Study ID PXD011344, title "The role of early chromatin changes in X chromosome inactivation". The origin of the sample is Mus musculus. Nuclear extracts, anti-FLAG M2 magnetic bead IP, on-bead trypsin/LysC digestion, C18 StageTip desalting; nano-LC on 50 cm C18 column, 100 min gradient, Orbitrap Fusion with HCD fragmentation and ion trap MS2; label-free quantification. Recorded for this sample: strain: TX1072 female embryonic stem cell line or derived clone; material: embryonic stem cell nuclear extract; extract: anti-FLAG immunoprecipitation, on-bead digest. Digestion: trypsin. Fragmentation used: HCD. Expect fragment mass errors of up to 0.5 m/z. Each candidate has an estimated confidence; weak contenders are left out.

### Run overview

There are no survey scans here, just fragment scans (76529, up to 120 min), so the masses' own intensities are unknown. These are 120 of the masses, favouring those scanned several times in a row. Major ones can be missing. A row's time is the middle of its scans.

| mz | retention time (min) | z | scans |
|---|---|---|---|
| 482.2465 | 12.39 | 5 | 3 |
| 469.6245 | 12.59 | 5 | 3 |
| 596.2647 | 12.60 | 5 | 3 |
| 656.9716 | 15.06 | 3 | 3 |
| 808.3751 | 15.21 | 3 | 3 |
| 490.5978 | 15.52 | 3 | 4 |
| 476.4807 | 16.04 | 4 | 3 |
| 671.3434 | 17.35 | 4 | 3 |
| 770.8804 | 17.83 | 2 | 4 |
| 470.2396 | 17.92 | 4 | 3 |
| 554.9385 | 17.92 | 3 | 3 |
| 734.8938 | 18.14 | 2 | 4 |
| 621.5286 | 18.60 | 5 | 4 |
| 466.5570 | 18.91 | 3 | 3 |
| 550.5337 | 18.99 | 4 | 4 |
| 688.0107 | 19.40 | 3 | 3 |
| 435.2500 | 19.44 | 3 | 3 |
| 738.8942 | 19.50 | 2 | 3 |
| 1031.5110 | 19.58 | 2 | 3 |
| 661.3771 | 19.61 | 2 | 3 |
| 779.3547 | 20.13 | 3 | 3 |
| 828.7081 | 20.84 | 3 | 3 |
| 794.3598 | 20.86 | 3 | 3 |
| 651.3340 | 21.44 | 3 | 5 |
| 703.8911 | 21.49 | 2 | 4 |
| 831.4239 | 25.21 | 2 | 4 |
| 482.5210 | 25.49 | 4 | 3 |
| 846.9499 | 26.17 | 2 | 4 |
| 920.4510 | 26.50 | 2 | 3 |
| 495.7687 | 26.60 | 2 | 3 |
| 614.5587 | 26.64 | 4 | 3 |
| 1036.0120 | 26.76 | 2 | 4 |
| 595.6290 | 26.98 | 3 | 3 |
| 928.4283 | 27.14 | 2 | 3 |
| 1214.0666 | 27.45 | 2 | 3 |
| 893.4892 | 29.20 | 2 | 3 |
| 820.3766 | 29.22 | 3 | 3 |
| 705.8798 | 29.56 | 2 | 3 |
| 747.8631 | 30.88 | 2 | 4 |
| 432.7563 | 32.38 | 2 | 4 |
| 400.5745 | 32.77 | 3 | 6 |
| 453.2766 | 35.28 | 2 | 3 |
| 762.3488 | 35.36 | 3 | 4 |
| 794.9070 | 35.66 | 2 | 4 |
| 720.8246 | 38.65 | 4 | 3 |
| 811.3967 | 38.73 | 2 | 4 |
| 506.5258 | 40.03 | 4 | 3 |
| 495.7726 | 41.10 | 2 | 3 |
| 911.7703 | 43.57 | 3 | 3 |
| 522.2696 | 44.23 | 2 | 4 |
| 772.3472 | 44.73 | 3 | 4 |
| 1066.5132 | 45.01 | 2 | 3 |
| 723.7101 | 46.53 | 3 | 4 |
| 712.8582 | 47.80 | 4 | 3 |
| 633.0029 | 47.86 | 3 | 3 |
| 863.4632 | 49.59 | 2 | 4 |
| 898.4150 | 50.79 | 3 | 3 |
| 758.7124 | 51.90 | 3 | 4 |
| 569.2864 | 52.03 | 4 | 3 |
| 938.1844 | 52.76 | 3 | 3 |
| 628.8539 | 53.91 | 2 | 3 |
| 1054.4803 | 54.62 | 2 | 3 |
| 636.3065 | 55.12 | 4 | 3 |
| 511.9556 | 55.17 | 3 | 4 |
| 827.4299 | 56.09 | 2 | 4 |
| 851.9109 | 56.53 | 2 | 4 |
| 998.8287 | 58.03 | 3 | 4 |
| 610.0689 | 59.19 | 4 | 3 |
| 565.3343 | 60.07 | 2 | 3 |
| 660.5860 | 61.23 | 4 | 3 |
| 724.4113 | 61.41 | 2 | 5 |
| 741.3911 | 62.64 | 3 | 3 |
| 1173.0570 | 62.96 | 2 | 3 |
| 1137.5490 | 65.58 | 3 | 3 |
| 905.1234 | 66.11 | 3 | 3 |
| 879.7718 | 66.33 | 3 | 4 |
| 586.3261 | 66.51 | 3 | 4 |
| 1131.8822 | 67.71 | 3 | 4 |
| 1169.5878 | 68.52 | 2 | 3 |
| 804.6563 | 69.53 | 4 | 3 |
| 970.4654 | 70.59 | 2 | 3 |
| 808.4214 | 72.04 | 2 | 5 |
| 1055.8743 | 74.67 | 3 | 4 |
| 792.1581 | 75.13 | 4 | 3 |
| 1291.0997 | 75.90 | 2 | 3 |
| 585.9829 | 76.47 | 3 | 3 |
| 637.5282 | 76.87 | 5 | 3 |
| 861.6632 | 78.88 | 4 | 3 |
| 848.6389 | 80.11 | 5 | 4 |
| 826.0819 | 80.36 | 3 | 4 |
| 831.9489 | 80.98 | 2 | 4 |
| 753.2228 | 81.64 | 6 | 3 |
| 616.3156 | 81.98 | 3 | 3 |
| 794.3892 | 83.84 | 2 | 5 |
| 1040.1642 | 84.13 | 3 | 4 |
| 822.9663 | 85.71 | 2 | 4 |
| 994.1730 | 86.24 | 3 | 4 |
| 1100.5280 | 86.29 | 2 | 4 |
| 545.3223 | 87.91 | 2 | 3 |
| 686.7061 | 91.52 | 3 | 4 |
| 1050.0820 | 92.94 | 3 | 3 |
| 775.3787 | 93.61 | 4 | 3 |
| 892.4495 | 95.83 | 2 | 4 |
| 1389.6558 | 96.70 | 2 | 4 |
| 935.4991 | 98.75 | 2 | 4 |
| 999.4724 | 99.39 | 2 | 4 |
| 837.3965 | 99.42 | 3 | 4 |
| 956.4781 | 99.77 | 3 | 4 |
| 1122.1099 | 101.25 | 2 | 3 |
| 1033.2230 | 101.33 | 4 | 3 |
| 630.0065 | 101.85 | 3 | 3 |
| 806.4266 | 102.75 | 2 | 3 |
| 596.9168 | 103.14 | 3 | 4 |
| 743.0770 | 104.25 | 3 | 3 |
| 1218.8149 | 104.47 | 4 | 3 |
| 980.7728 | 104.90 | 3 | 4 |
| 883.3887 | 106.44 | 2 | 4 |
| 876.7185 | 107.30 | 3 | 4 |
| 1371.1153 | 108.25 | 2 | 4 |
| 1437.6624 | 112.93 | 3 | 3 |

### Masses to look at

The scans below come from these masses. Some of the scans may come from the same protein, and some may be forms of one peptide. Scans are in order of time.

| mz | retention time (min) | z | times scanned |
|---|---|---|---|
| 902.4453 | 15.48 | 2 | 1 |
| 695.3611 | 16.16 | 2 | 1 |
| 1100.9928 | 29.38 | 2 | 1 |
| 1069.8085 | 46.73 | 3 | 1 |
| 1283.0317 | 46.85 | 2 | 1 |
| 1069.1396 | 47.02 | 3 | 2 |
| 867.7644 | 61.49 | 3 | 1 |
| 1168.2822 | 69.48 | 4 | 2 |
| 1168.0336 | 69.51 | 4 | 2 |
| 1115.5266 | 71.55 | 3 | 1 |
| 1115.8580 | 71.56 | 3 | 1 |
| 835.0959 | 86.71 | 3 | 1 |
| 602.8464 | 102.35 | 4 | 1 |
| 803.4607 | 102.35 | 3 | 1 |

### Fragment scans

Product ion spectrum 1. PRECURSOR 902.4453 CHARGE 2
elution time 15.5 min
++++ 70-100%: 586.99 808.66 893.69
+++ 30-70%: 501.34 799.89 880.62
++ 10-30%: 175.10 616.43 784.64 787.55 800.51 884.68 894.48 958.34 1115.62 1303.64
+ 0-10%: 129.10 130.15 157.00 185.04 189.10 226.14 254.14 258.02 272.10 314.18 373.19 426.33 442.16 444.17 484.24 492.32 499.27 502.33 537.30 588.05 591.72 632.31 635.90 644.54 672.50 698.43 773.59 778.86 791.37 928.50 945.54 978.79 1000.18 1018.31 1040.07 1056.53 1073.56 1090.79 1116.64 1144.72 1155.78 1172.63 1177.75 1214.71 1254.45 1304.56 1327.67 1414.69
Identified fragments: y1 at 175.10; b2 at 189.10; y2-NH3 at 314.18; b4 at 373.19; b5-H2O at 442.16; y4-NH3 at 484.24; b6-H2O at 499.27; y4 at 501.34; y4 M+1 at 502.33; y9^2 at 537.30; y10^2 at 586.99; y5 at 616.43; b7 at 632.31; y11^2 at 644.54; y15^2 at 808.66; p-H2O^2 at 893.69; y8-NH3 at 928.50; y8 at 945.54; b10 at 958.34; y9-NH3 at 1056.53; y9 at 1073.56; y10 at 1172.63; b13 at 1303.64; b13 M+1 at 1304.56; y12-NH3 at 1327.67; y13-NH3 at 1414.69
Potential peptides:
1. STPSSGDVQVTEDAVRR [high, 99%]
From: General transcription factor IIF subunit 1 (Gtf2f1, Q3THK3)

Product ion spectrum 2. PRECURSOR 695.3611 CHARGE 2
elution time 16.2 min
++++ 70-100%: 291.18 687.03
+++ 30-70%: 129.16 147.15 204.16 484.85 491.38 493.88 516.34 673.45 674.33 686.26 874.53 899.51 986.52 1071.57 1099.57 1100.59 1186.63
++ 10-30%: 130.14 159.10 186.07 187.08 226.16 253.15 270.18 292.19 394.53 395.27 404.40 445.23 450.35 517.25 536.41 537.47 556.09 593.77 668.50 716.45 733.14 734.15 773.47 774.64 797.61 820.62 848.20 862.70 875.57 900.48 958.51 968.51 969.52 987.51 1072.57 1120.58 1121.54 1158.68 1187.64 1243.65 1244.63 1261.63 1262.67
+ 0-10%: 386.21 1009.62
Identified fragments: y1-H2O at 129.16; y1 at 147.15; y2-H2O at 186.07; y2-NH3 at 187.08; y2 at 204.16; b2-NH3 at 253.15; b2 at 270.18; y3 at 291.18; b7^2 or y4-H2O at 386.21; y4 at 404.40; b8^2 at 450.35; y5 at 491.38; b9^2 at 493.88; b4 at 516.34; b4 M+1 at 517.25; b6 at 674.33; p-H2O^2 at 686.26; y7 at 716.45; y8 at 773.47; y9 at 874.53; y9 M+1 at 875.57; b8 at 899.51; b8 M+1 at 900.48; a9 at 958.51; b9-H2O at 968.51; b9 at 986.52; b9 M+1 at 987.51; b10 at 1099.57; b10 M+1 at 1100.59; y11 at 1120.58; y11 M+1 at 1121.54; a11 at 1158.68; b11 at 1186.63; b11 M+1 at 1187.64; b12 at 1243.65; b12 M+1 at 1244.63
Potential peptides:
1. LRMDTGPQSLSGK [high, 99%]
From: General transcription factor IIF subunit 1 (Gtf2f1, Q3THK3)

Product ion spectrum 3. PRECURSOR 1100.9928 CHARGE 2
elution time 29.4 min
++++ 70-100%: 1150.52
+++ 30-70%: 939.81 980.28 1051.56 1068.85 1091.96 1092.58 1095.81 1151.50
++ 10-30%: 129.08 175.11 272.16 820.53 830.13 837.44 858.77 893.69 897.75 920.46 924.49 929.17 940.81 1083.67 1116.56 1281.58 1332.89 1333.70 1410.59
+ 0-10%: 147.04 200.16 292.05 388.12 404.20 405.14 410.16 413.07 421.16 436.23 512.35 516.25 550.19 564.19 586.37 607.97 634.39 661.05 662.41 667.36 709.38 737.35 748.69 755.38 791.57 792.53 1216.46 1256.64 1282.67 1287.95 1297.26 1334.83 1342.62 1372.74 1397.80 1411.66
Identified fragments: y1 at 175.11; y2-NH3 at 272.16; b3-NH3 at 388.12; y3 at 436.23; b4-NH3 at 516.25; b5 at 662.41; y6 at 709.38; b6 at 791.57; y8 at 837.44; b7 at 920.46; y9 at 924.49; y17^2 at 980.28; b8 at 1051.56; p-H2O^2 at 1091.96; y11 at 1150.52; y11 M+1 at 1151.50; y12 at 1281.58; y12 M+1 at 1282.67; y13 at 1410.59; y13 M+1 at 1411.66
Potential peptides:
1. KIYQEEEMPESGAGSEFNR [high, 99%]
From: General transcription factor IIF subunit 1 (Gtf2f1, Q3THK3)

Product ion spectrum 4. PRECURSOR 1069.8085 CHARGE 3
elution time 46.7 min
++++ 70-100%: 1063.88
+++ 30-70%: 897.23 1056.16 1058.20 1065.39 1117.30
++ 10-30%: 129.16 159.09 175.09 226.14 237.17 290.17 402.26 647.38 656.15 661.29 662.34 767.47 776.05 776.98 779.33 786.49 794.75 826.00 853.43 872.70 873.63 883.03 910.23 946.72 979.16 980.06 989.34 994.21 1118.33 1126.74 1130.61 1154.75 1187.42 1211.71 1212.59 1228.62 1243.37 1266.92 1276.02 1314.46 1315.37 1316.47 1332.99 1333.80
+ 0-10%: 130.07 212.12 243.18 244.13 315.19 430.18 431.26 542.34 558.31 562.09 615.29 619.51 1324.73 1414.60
Identified fragments: y1-H2O at 129.16; b5 at 542.34; b6 at 656.15; y18^3 at 661.29; b7-NH3 at 767.47; b14^2 at 779.33; b16^2 at 897.23; b17^2 at 946.72; p-H2O^3 at 1063.88; b10 at 1126.74; y24-H2O^2 at 1324.73; y24^2 at 1333.80; b26^2 at 1414.60
Potential peptides:
1. LADNQNKDQVTTLDVHVCDCEGTVNNCMK [fairly high, 90%]
From: Cadherin-1 (Cdh1, P09803)

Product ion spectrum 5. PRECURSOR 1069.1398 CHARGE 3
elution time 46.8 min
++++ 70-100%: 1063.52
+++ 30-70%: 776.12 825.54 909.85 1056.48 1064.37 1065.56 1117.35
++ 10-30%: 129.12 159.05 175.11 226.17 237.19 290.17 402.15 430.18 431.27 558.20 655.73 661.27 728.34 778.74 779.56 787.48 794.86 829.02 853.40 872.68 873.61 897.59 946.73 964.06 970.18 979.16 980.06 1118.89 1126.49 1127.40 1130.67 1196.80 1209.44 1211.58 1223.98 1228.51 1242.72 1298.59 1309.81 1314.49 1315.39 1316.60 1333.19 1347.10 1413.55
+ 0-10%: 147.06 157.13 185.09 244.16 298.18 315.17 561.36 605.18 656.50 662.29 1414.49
Identified fragments: y1-H2O at 129.12; y1 at 147.06; a2 at 157.13; b2 at 185.09; y14^2 at 776.12; y7 or y15^2 at 825.54; b17^2 at 946.73; p-H2O^3 at 1063.52; b10 at 1126.49; y11 at 1211.58; y12 at 1314.49; y12 M+1 at 1315.39; y13 at 1413.55; y13 M+1 at 1414.49
Potential peptides:
1. LADNQNKDQVTTLDVHVCD(-h2o)CEGTVNNCM(ox)K [very low, 20%]
2. LADNQNKDQVTTLDVHVCDCE(-h2o)GTVNNCM(ox)K [very low, 10%]
3. LADNQNKDQVTTLDVHVCDCEGT(-h2o)VNNCM(ox)K [very low, 5%]
4. anything else [medium, 65%]
From: Cadherin-1 (Cdh1, P09803), if the peptide is right

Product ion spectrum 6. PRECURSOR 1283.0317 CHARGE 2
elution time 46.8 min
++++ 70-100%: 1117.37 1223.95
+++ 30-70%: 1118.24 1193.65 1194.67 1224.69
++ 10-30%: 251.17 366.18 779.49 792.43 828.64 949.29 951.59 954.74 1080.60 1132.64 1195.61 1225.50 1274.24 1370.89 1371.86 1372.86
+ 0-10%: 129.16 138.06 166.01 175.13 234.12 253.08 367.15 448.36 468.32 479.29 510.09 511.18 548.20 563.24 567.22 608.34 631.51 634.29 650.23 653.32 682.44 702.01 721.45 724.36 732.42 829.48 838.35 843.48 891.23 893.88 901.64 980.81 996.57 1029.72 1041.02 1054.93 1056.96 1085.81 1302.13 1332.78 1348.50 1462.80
Identified fragments: y1 at 175.13; b2-NH3 at 234.12; b2 at 251.17; b3 at 366.18; y4 at 448.36; b4 at 479.29; b5 at 608.34; y6 at 634.29; y7 at 721.45; y8 at 792.43; b7 at 838.35; b8 at 951.59; b9 at 1080.60; b10-H2O at 1193.65; b10-H2O M+1 at 1194.67; p-H2O^2 at 1274.24
Potential peptides:
1. IHDLEDDLEMSSDASDASGEEGSR [high, 99%]
From: General transcription factor IIF subunit 1 (Gtf2f1, Q3THK3)

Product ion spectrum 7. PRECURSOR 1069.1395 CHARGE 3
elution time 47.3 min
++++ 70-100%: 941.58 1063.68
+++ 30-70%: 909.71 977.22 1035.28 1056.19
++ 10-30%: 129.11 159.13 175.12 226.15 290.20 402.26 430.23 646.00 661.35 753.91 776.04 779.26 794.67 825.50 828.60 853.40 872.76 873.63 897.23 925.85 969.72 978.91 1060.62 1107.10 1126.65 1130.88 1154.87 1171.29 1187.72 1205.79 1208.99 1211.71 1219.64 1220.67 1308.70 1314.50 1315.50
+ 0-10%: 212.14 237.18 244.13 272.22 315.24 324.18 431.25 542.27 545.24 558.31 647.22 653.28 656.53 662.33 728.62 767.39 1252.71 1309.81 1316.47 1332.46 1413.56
Identified fragments: y1-H2O at 129.11; a3 at 272.22; b5 at 542.27; y14^2 at 776.04; b14^2 at 779.26; y15^2 at 825.50; b15^2 at 828.60; b16^2 at 897.23; y26^3 at 969.72; b20^2 at 1107.10; b10 at 1126.65; y22^2 at 1211.71; y12 at 1314.50; y12 M+1 at 1315.50; y24^2 at 1332.46; y13 at 1413.56
Potential peptides:
1. LADNQNKDQVTTLDVHVCDCEGT(-h2o)VNNCM(ox)K [very low, 15%]
2. LADNQNKDQVTTLDVHVCDCE(-h2o)GTVNNCM(ox)K [very low, 15%]
3. LADNQNKDQVTTLDVHVCD(-h2o)CEGTVNNCM(ox)K [very low, 5%]
4. anything else [medium, 65%]
From: Cadherin-1 (Cdh1, P09803), if the peptide is right

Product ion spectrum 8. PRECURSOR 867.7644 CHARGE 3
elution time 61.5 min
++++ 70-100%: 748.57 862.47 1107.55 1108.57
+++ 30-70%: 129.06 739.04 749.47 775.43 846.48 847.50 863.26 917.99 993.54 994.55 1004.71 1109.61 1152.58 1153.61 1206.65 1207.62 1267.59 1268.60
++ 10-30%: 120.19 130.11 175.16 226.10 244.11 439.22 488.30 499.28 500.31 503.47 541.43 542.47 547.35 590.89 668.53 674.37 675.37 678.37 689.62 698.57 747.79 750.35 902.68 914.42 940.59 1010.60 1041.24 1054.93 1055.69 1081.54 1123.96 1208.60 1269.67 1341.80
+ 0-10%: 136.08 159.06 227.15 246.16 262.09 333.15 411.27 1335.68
Identified fragments: immonium F at 120.19; a1 at 129.06; immonium Y at 136.08; immonium W at 159.06; y1 at 175.16; y2 at 246.16; y4 at 488.30; b13^3 at 499.28; b9^2 at 541.43; b4 at 547.35; y5 at 674.37; b5 at 678.37; b12-H2O^2 at 689.62; b12^2 at 698.57; b13-H2O^2 at 739.04; b13^2 at 747.79; y6 at 775.43; y7 at 846.48; b16^2 at 914.42; y8 at 993.54; b8 at 1010.60; b9 at 1081.54; y9 at 1107.55; b10 at 1152.58; b10 M+1 at 1153.61; y10 at 1206.65; y10 M+1 at 1207.62; b11 at 1267.59
Potential peptides:
1. RYNIMAFNAADKVNFATWNQAR [high, 99%]
From: General transcription factor IIF subunit 1 (Gtf2f1, Q3THK3)

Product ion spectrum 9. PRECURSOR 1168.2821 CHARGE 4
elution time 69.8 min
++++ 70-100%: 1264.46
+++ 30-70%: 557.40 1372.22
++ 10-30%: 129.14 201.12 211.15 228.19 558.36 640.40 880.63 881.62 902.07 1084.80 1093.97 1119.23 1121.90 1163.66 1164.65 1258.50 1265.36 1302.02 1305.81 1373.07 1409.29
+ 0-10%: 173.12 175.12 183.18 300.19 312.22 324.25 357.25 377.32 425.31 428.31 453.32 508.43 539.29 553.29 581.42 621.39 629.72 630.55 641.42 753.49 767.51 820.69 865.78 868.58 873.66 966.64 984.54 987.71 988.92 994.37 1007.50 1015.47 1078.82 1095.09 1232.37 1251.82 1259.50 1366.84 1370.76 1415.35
Identified fragments: a2 at 173.12; y1 at 175.12; b2-H2O at 183.18; b2 at 201.12; b3 at 300.19; y2 at 312.22; y6^2 at 377.32; y3 at 425.31; b4 at 428.31; y8^2 at 508.43; b5-H2O at 539.29; y4 at 553.29; b5 at 557.40; b5 M+1 at 558.36; y5 at 640.40; y6 at 753.49; b7 at 767.51; y7 at 868.58; y15^2 at 873.66; b8 at 880.63; b8 M+1 at 881.62; y16^2 at 902.07; y17^2 at 966.64; y8 at 1015.47; y21^2 at 1251.82; y10 or y32-H2O^3 at 1258.50; y32^3 at 1264.46; y33^3 at 1302.02; b22^2 at 1305.81; y35^3 at 1372.22
Potential peptides:
1. TVVKEPLLPPDDDTRDN(deam)VYYYDEEGGGEEDQDFDLSQLHR [very low, 35%]
2. TVVKEPLLPPDDDTRDNVYYYDEEGGGEEDQDFDLSQLHR picked at isotope +1 [very low, 30%]
3. TVVKEPLLPPDDDTR(cit)DNVYYYDEEGGGEEDQDFDLSQLHR [very low, 20%]
4. anything else [very low, 15%]
From: Cadherin-1 (Cdh1, P09803), if the peptide is right

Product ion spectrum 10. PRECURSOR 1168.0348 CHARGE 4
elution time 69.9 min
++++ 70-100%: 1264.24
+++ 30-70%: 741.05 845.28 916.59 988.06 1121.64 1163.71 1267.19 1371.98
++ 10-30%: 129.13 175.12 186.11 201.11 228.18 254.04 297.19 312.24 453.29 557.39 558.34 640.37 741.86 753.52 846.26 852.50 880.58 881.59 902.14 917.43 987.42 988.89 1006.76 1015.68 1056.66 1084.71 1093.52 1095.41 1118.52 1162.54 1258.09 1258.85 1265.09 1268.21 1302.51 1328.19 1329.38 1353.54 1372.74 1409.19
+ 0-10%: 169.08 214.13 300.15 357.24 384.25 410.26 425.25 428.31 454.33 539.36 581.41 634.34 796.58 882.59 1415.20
Identified fragments: y1 at 175.12; b2 at 201.11; b3 at 300.15; y2 at 312.24; b7^2 at 384.25; b4-H2O at 410.26; y3 at 425.25; b4 at 428.31; b5-H2O at 539.36; b5 at 557.39; b5 M+1 at 558.34; y5 at 640.37; y6 at 753.52; y14^2 at 845.28; b8 at 880.58; b8 M+1 at 881.59; y16^2 at 902.14; y8 at 1015.68; b10-H2O or b28^3 at 1056.66; b19^2 at 1084.71; p-H2O^4 at 1163.71; y32^3 at 1264.24; y35^3 at 1371.98
Potential peptides:
1. TVVKEPLLPPDDDTRDNVYYYDEEGGGEEDQDFDLSQLHR [fairly high, 90%]
From: Cadherin-1 (Cdh1, P09803)

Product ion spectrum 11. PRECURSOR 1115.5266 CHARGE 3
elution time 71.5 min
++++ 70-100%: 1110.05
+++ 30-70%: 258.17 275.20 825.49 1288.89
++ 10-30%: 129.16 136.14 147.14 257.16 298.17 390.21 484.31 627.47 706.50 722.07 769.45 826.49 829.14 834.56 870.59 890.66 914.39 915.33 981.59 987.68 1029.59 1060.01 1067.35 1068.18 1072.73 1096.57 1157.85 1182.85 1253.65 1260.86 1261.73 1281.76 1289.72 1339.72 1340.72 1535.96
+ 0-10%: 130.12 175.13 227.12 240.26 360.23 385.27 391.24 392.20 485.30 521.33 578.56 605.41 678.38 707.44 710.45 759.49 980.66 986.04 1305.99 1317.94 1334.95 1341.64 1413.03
Identified fragments: immonium Y at 136.14; y1 at 147.14; y2-H2O at 257.16; y2-NH3 at 258.17; y2 at 275.20; b3 at 385.27; y3 at 390.21; b4 at 484.31; b4 M+1 at 485.30; y4 at 521.33; y17^3 at 678.38; b6 at 710.45; b13^2 at 722.07; y6 at 769.45; b7 at 825.49; b7 M+1 at 826.49; b15^2 at 829.14; y8 at 981.59; b26^3 at 986.04; y26^3 at 987.68; b9 at 1029.59; b21^2 at 1182.85; y22^2 at 1260.86; b23^2 at 1288.89; y23^2 at 1317.94; b25^2 at 1413.03; b27^2 at 1535.96
Potential peptides:
1. RVEVPEDFGVGQEITSYTAREPDTFMDQK [high, 99%]
From: Cadherin-1 (Cdh1, P09803)

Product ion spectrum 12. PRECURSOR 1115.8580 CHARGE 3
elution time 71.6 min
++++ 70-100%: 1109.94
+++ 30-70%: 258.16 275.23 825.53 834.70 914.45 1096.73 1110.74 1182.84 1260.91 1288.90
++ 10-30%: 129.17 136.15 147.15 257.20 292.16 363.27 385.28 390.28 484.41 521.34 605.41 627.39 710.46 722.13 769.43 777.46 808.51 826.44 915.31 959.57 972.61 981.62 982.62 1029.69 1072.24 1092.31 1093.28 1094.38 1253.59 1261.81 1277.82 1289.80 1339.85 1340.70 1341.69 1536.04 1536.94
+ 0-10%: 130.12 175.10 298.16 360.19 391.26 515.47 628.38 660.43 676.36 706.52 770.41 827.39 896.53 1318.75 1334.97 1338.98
Compared with scan 11, this peptide measures about 0.99 Da heavier. Shared peaks include that scan's b23^2, y1, y2, y3, y4, y6, y8 and y22^2.
Identified fragments: a1 or y1-H2O at 129.17; immonium Y at 136.15; y1 at 147.15; y2-H2O at 257.20; y2 at 275.23; b3 at 385.28; y3 at 390.28; b4 at 484.41; b9^2 at 515.47; y4 at 521.34; b6 at 710.46; y6 at 769.43; y6 M+1 at 770.41; b7-NH3 at 808.51; b7 at 825.53; b7 M+1 at 826.44; b8 at 972.61; y8 at 981.62; y8 M+1 at 982.62; b9 at 1029.69; y18-H2O^2 at 1072.24; b21^2 at 1182.84; y22^2 at 1260.91; b23^2 at 1288.90; y23^2 at 1318.75; b24^2 at 1339.85
Potential peptides:
1. RVEVPEDFGVGQ(deam)EITSYTAREPDTFMDQK [medium, 70%]
2. anything else [very low, 30%]
From: Cadherin-1 (Cdh1, P09803), if the peptide is right

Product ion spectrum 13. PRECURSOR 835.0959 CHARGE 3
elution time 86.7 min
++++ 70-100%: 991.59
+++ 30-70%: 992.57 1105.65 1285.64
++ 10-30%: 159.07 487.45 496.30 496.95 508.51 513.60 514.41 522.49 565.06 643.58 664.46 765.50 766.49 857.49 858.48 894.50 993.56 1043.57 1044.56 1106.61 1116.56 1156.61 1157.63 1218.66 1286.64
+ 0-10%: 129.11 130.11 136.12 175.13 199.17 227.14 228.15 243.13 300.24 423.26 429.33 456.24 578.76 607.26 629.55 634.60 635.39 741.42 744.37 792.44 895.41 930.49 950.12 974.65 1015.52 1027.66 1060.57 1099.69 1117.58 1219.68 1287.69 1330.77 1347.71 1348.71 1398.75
Identified fragments: immonium W at 159.07; y1 at 175.13; b2 at 300.24; y3 at 423.26; b7^2 at 429.33; b3 at 456.24; y9^2 at 496.30; b8^2 at 522.49; b9^2 at 578.76; b10-H2O^2 at 634.60; b10^2 at 643.58; y6 at 664.46; y7 at 765.50; y7 M+1 at 766.49; b7 at 857.49; b7 M+1 at 858.48; y8 at 894.50; y8 M+1 at 895.41; y9 at 991.59; y9 M+1 at 992.57; b8 at 1043.57; b8 M+1 at 1044.56; y10 at 1105.65; y10 M+1 at 1106.61; b9 at 1156.61; b9 M+1 at 1157.63; y11 at 1218.66; y11 M+1 at 1219.68; b10 at 1285.64; b10 M+1 at 1286.64; y12-NH3 at 1330.77; y12 at 1347.71; y12 M+1 at 1348.71; b11 at 1398.75
Potential peptides:
1. IWRDTANWLEINPETGAIFTR [high, 99%]
From: Cadherin-1 (Cdh1, P09803)

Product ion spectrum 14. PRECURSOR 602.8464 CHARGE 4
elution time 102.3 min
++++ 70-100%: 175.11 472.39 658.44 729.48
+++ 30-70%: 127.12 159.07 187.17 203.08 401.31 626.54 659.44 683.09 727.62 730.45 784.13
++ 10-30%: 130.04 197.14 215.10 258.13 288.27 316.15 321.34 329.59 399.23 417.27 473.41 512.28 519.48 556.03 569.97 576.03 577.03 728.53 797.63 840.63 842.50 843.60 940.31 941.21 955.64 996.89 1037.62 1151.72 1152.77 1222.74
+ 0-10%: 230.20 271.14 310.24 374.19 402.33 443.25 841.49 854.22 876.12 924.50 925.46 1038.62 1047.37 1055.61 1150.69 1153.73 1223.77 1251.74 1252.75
Identified fragments: immonium W at 159.07; y1 at 175.11; b2 at 203.08; y2-NH3 at 271.14; y2 at 288.27; b3 at 316.15; b4-H2O at 399.23; y3 at 401.31; y3 M+1 at 402.33; b4 at 417.27; y4 at 472.39; y4 M+1 at 473.41; b5-H2O at 512.28; y15^3 at 569.97; y5 at 658.44; y5 M+1 at 659.44; b14^2 at 727.62; y6 at 729.48; y6 M+1 at 730.45; b15^2 at 784.13; y14^2 at 797.63; b16^2 at 840.63; y7 at 842.50; y7 M+1 at 843.60; y15^2 at 854.22; b17^2 at 876.12; y17^2 at 940.31; y8 at 955.64; y18^2 at 996.89; y9-NH3 at 1037.62; y9-NH3 M+1 at 1038.62; y19^2 at 1047.37; y10 at 1151.72; y10 M+1 at 1152.77; y11 at 1222.74; y11 M+1 at 1223.77
Potential peptides:
1. AMLTLGDIPHHAPVLLAWALLR [high, 99%]
From: Nucleoporin NUP188 (Nup188, Q6ZQH8)

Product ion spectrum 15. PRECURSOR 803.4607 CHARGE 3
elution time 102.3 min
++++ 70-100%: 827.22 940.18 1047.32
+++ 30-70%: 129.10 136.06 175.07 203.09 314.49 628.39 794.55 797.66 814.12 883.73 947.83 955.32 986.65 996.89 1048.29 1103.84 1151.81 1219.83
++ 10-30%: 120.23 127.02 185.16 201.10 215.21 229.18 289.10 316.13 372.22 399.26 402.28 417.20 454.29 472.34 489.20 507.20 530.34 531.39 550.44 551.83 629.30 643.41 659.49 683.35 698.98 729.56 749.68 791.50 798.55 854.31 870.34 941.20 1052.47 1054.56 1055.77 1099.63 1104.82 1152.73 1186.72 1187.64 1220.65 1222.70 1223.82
The same neutral mass as scan 14, at another charge and at about the same time. The peaks in common include scan 14's y6, y8, y10, y11, y15^2, y17^2, y18^2 and y19^2.
Identified fragments: y1 at 175.07; b2-H2O at 185.16; y3^2 at 201.10; b2 at 203.09; b3 at 316.13; b4-H2O at 399.26; b4 at 417.20; y4-H2O or y12^3 at 454.29; y4 at 472.34; b5 at 530.34; y6 at 729.56; y15^2 at 854.31; y17^2 at 940.18; y8 at 955.32; y18^2 at 996.89; y19^2 at 1047.32; y9 at 1054.56; y20^2 at 1103.84; y10 at 1151.81; y10 M+1 at 1152.73; b11 at 1186.72; b11 M+1 at 1187.64; y11 at 1222.70; y11 M+1 at 1223.82
Potential peptides:
1. AMLTLGDIPHHAPVLLAWALLR [high, 99%]
From: Nucleoporin NUP188 (Nup188, Q6ZQH8)

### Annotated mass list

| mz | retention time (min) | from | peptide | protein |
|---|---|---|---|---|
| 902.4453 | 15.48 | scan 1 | STPSSGDVQVTEDAVRR | Gtf2f1 |
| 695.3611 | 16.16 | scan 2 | LRMDTGPQSLSGK | Gtf2f1 |
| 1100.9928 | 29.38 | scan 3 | KIYQEEEMPESGAGSEFNR | Gtf2f1 |
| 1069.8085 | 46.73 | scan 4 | LADNQNKDQVTTLDVHVCDCEGTVNNCMK | Cdh1 |
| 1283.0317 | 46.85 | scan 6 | IHDLEDDLEMSSDASDASGEEGSR | Gtf2f1 |
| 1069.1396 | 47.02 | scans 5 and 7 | LADNQNKDQVTTLDVHVCD(-h2o)CEGTVNNCM(ox)K (only a guess) | Cdh1, if the peptide is right |
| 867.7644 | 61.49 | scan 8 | RYNIMAFNAADKVNFATWNQAR | Gtf2f1 |
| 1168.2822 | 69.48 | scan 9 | TVVKEPLLPPDDDTRDN(deam)VYYYDEEGGGEEDQDFDLSQLHR (only a guess) | Cdh1, if the peptide is right |
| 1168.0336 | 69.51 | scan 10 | TVVKEPLLPPDDDTRDNVYYYDEEGGGEEDQDFDLSQLHR | Cdh1 |
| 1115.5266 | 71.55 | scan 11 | RVEVPEDFGVGQEITSYTAREPDTFMDQK | Cdh1 |
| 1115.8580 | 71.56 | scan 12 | RVEVPEDFGVGQ(deam)EITSYTAREPDTFMDQK (uncertain) | Cdh1, if the peptide is right |
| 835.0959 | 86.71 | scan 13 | IWRDTANWLEINPETGAIFTR | Cdh1 |
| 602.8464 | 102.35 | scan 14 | AMLTLGDIPHHAPVLLAWALLR | Nup188 |
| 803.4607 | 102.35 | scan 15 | AMLTLGDIPHHAPVLLAWALLR | Nup188 |

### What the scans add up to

- Scans 1, 2, 3, 6 and 8: 5 peptides of General transcription factor IIF subunit 1 (Gtf2f1, Q3THK3). These scans cover residues 25-46, 55-73, 207-230 and 423-452 of its 508 residues.
- Scans 4, 10, 11 and 13: 4 peptides of Cadherin-1 (Cdh1, P09803). These scans cover residues 494-522, 527-547, 671-699 and 737-776 of its 884 residues. Scans 5, 7, 9 and 12 may belong here too.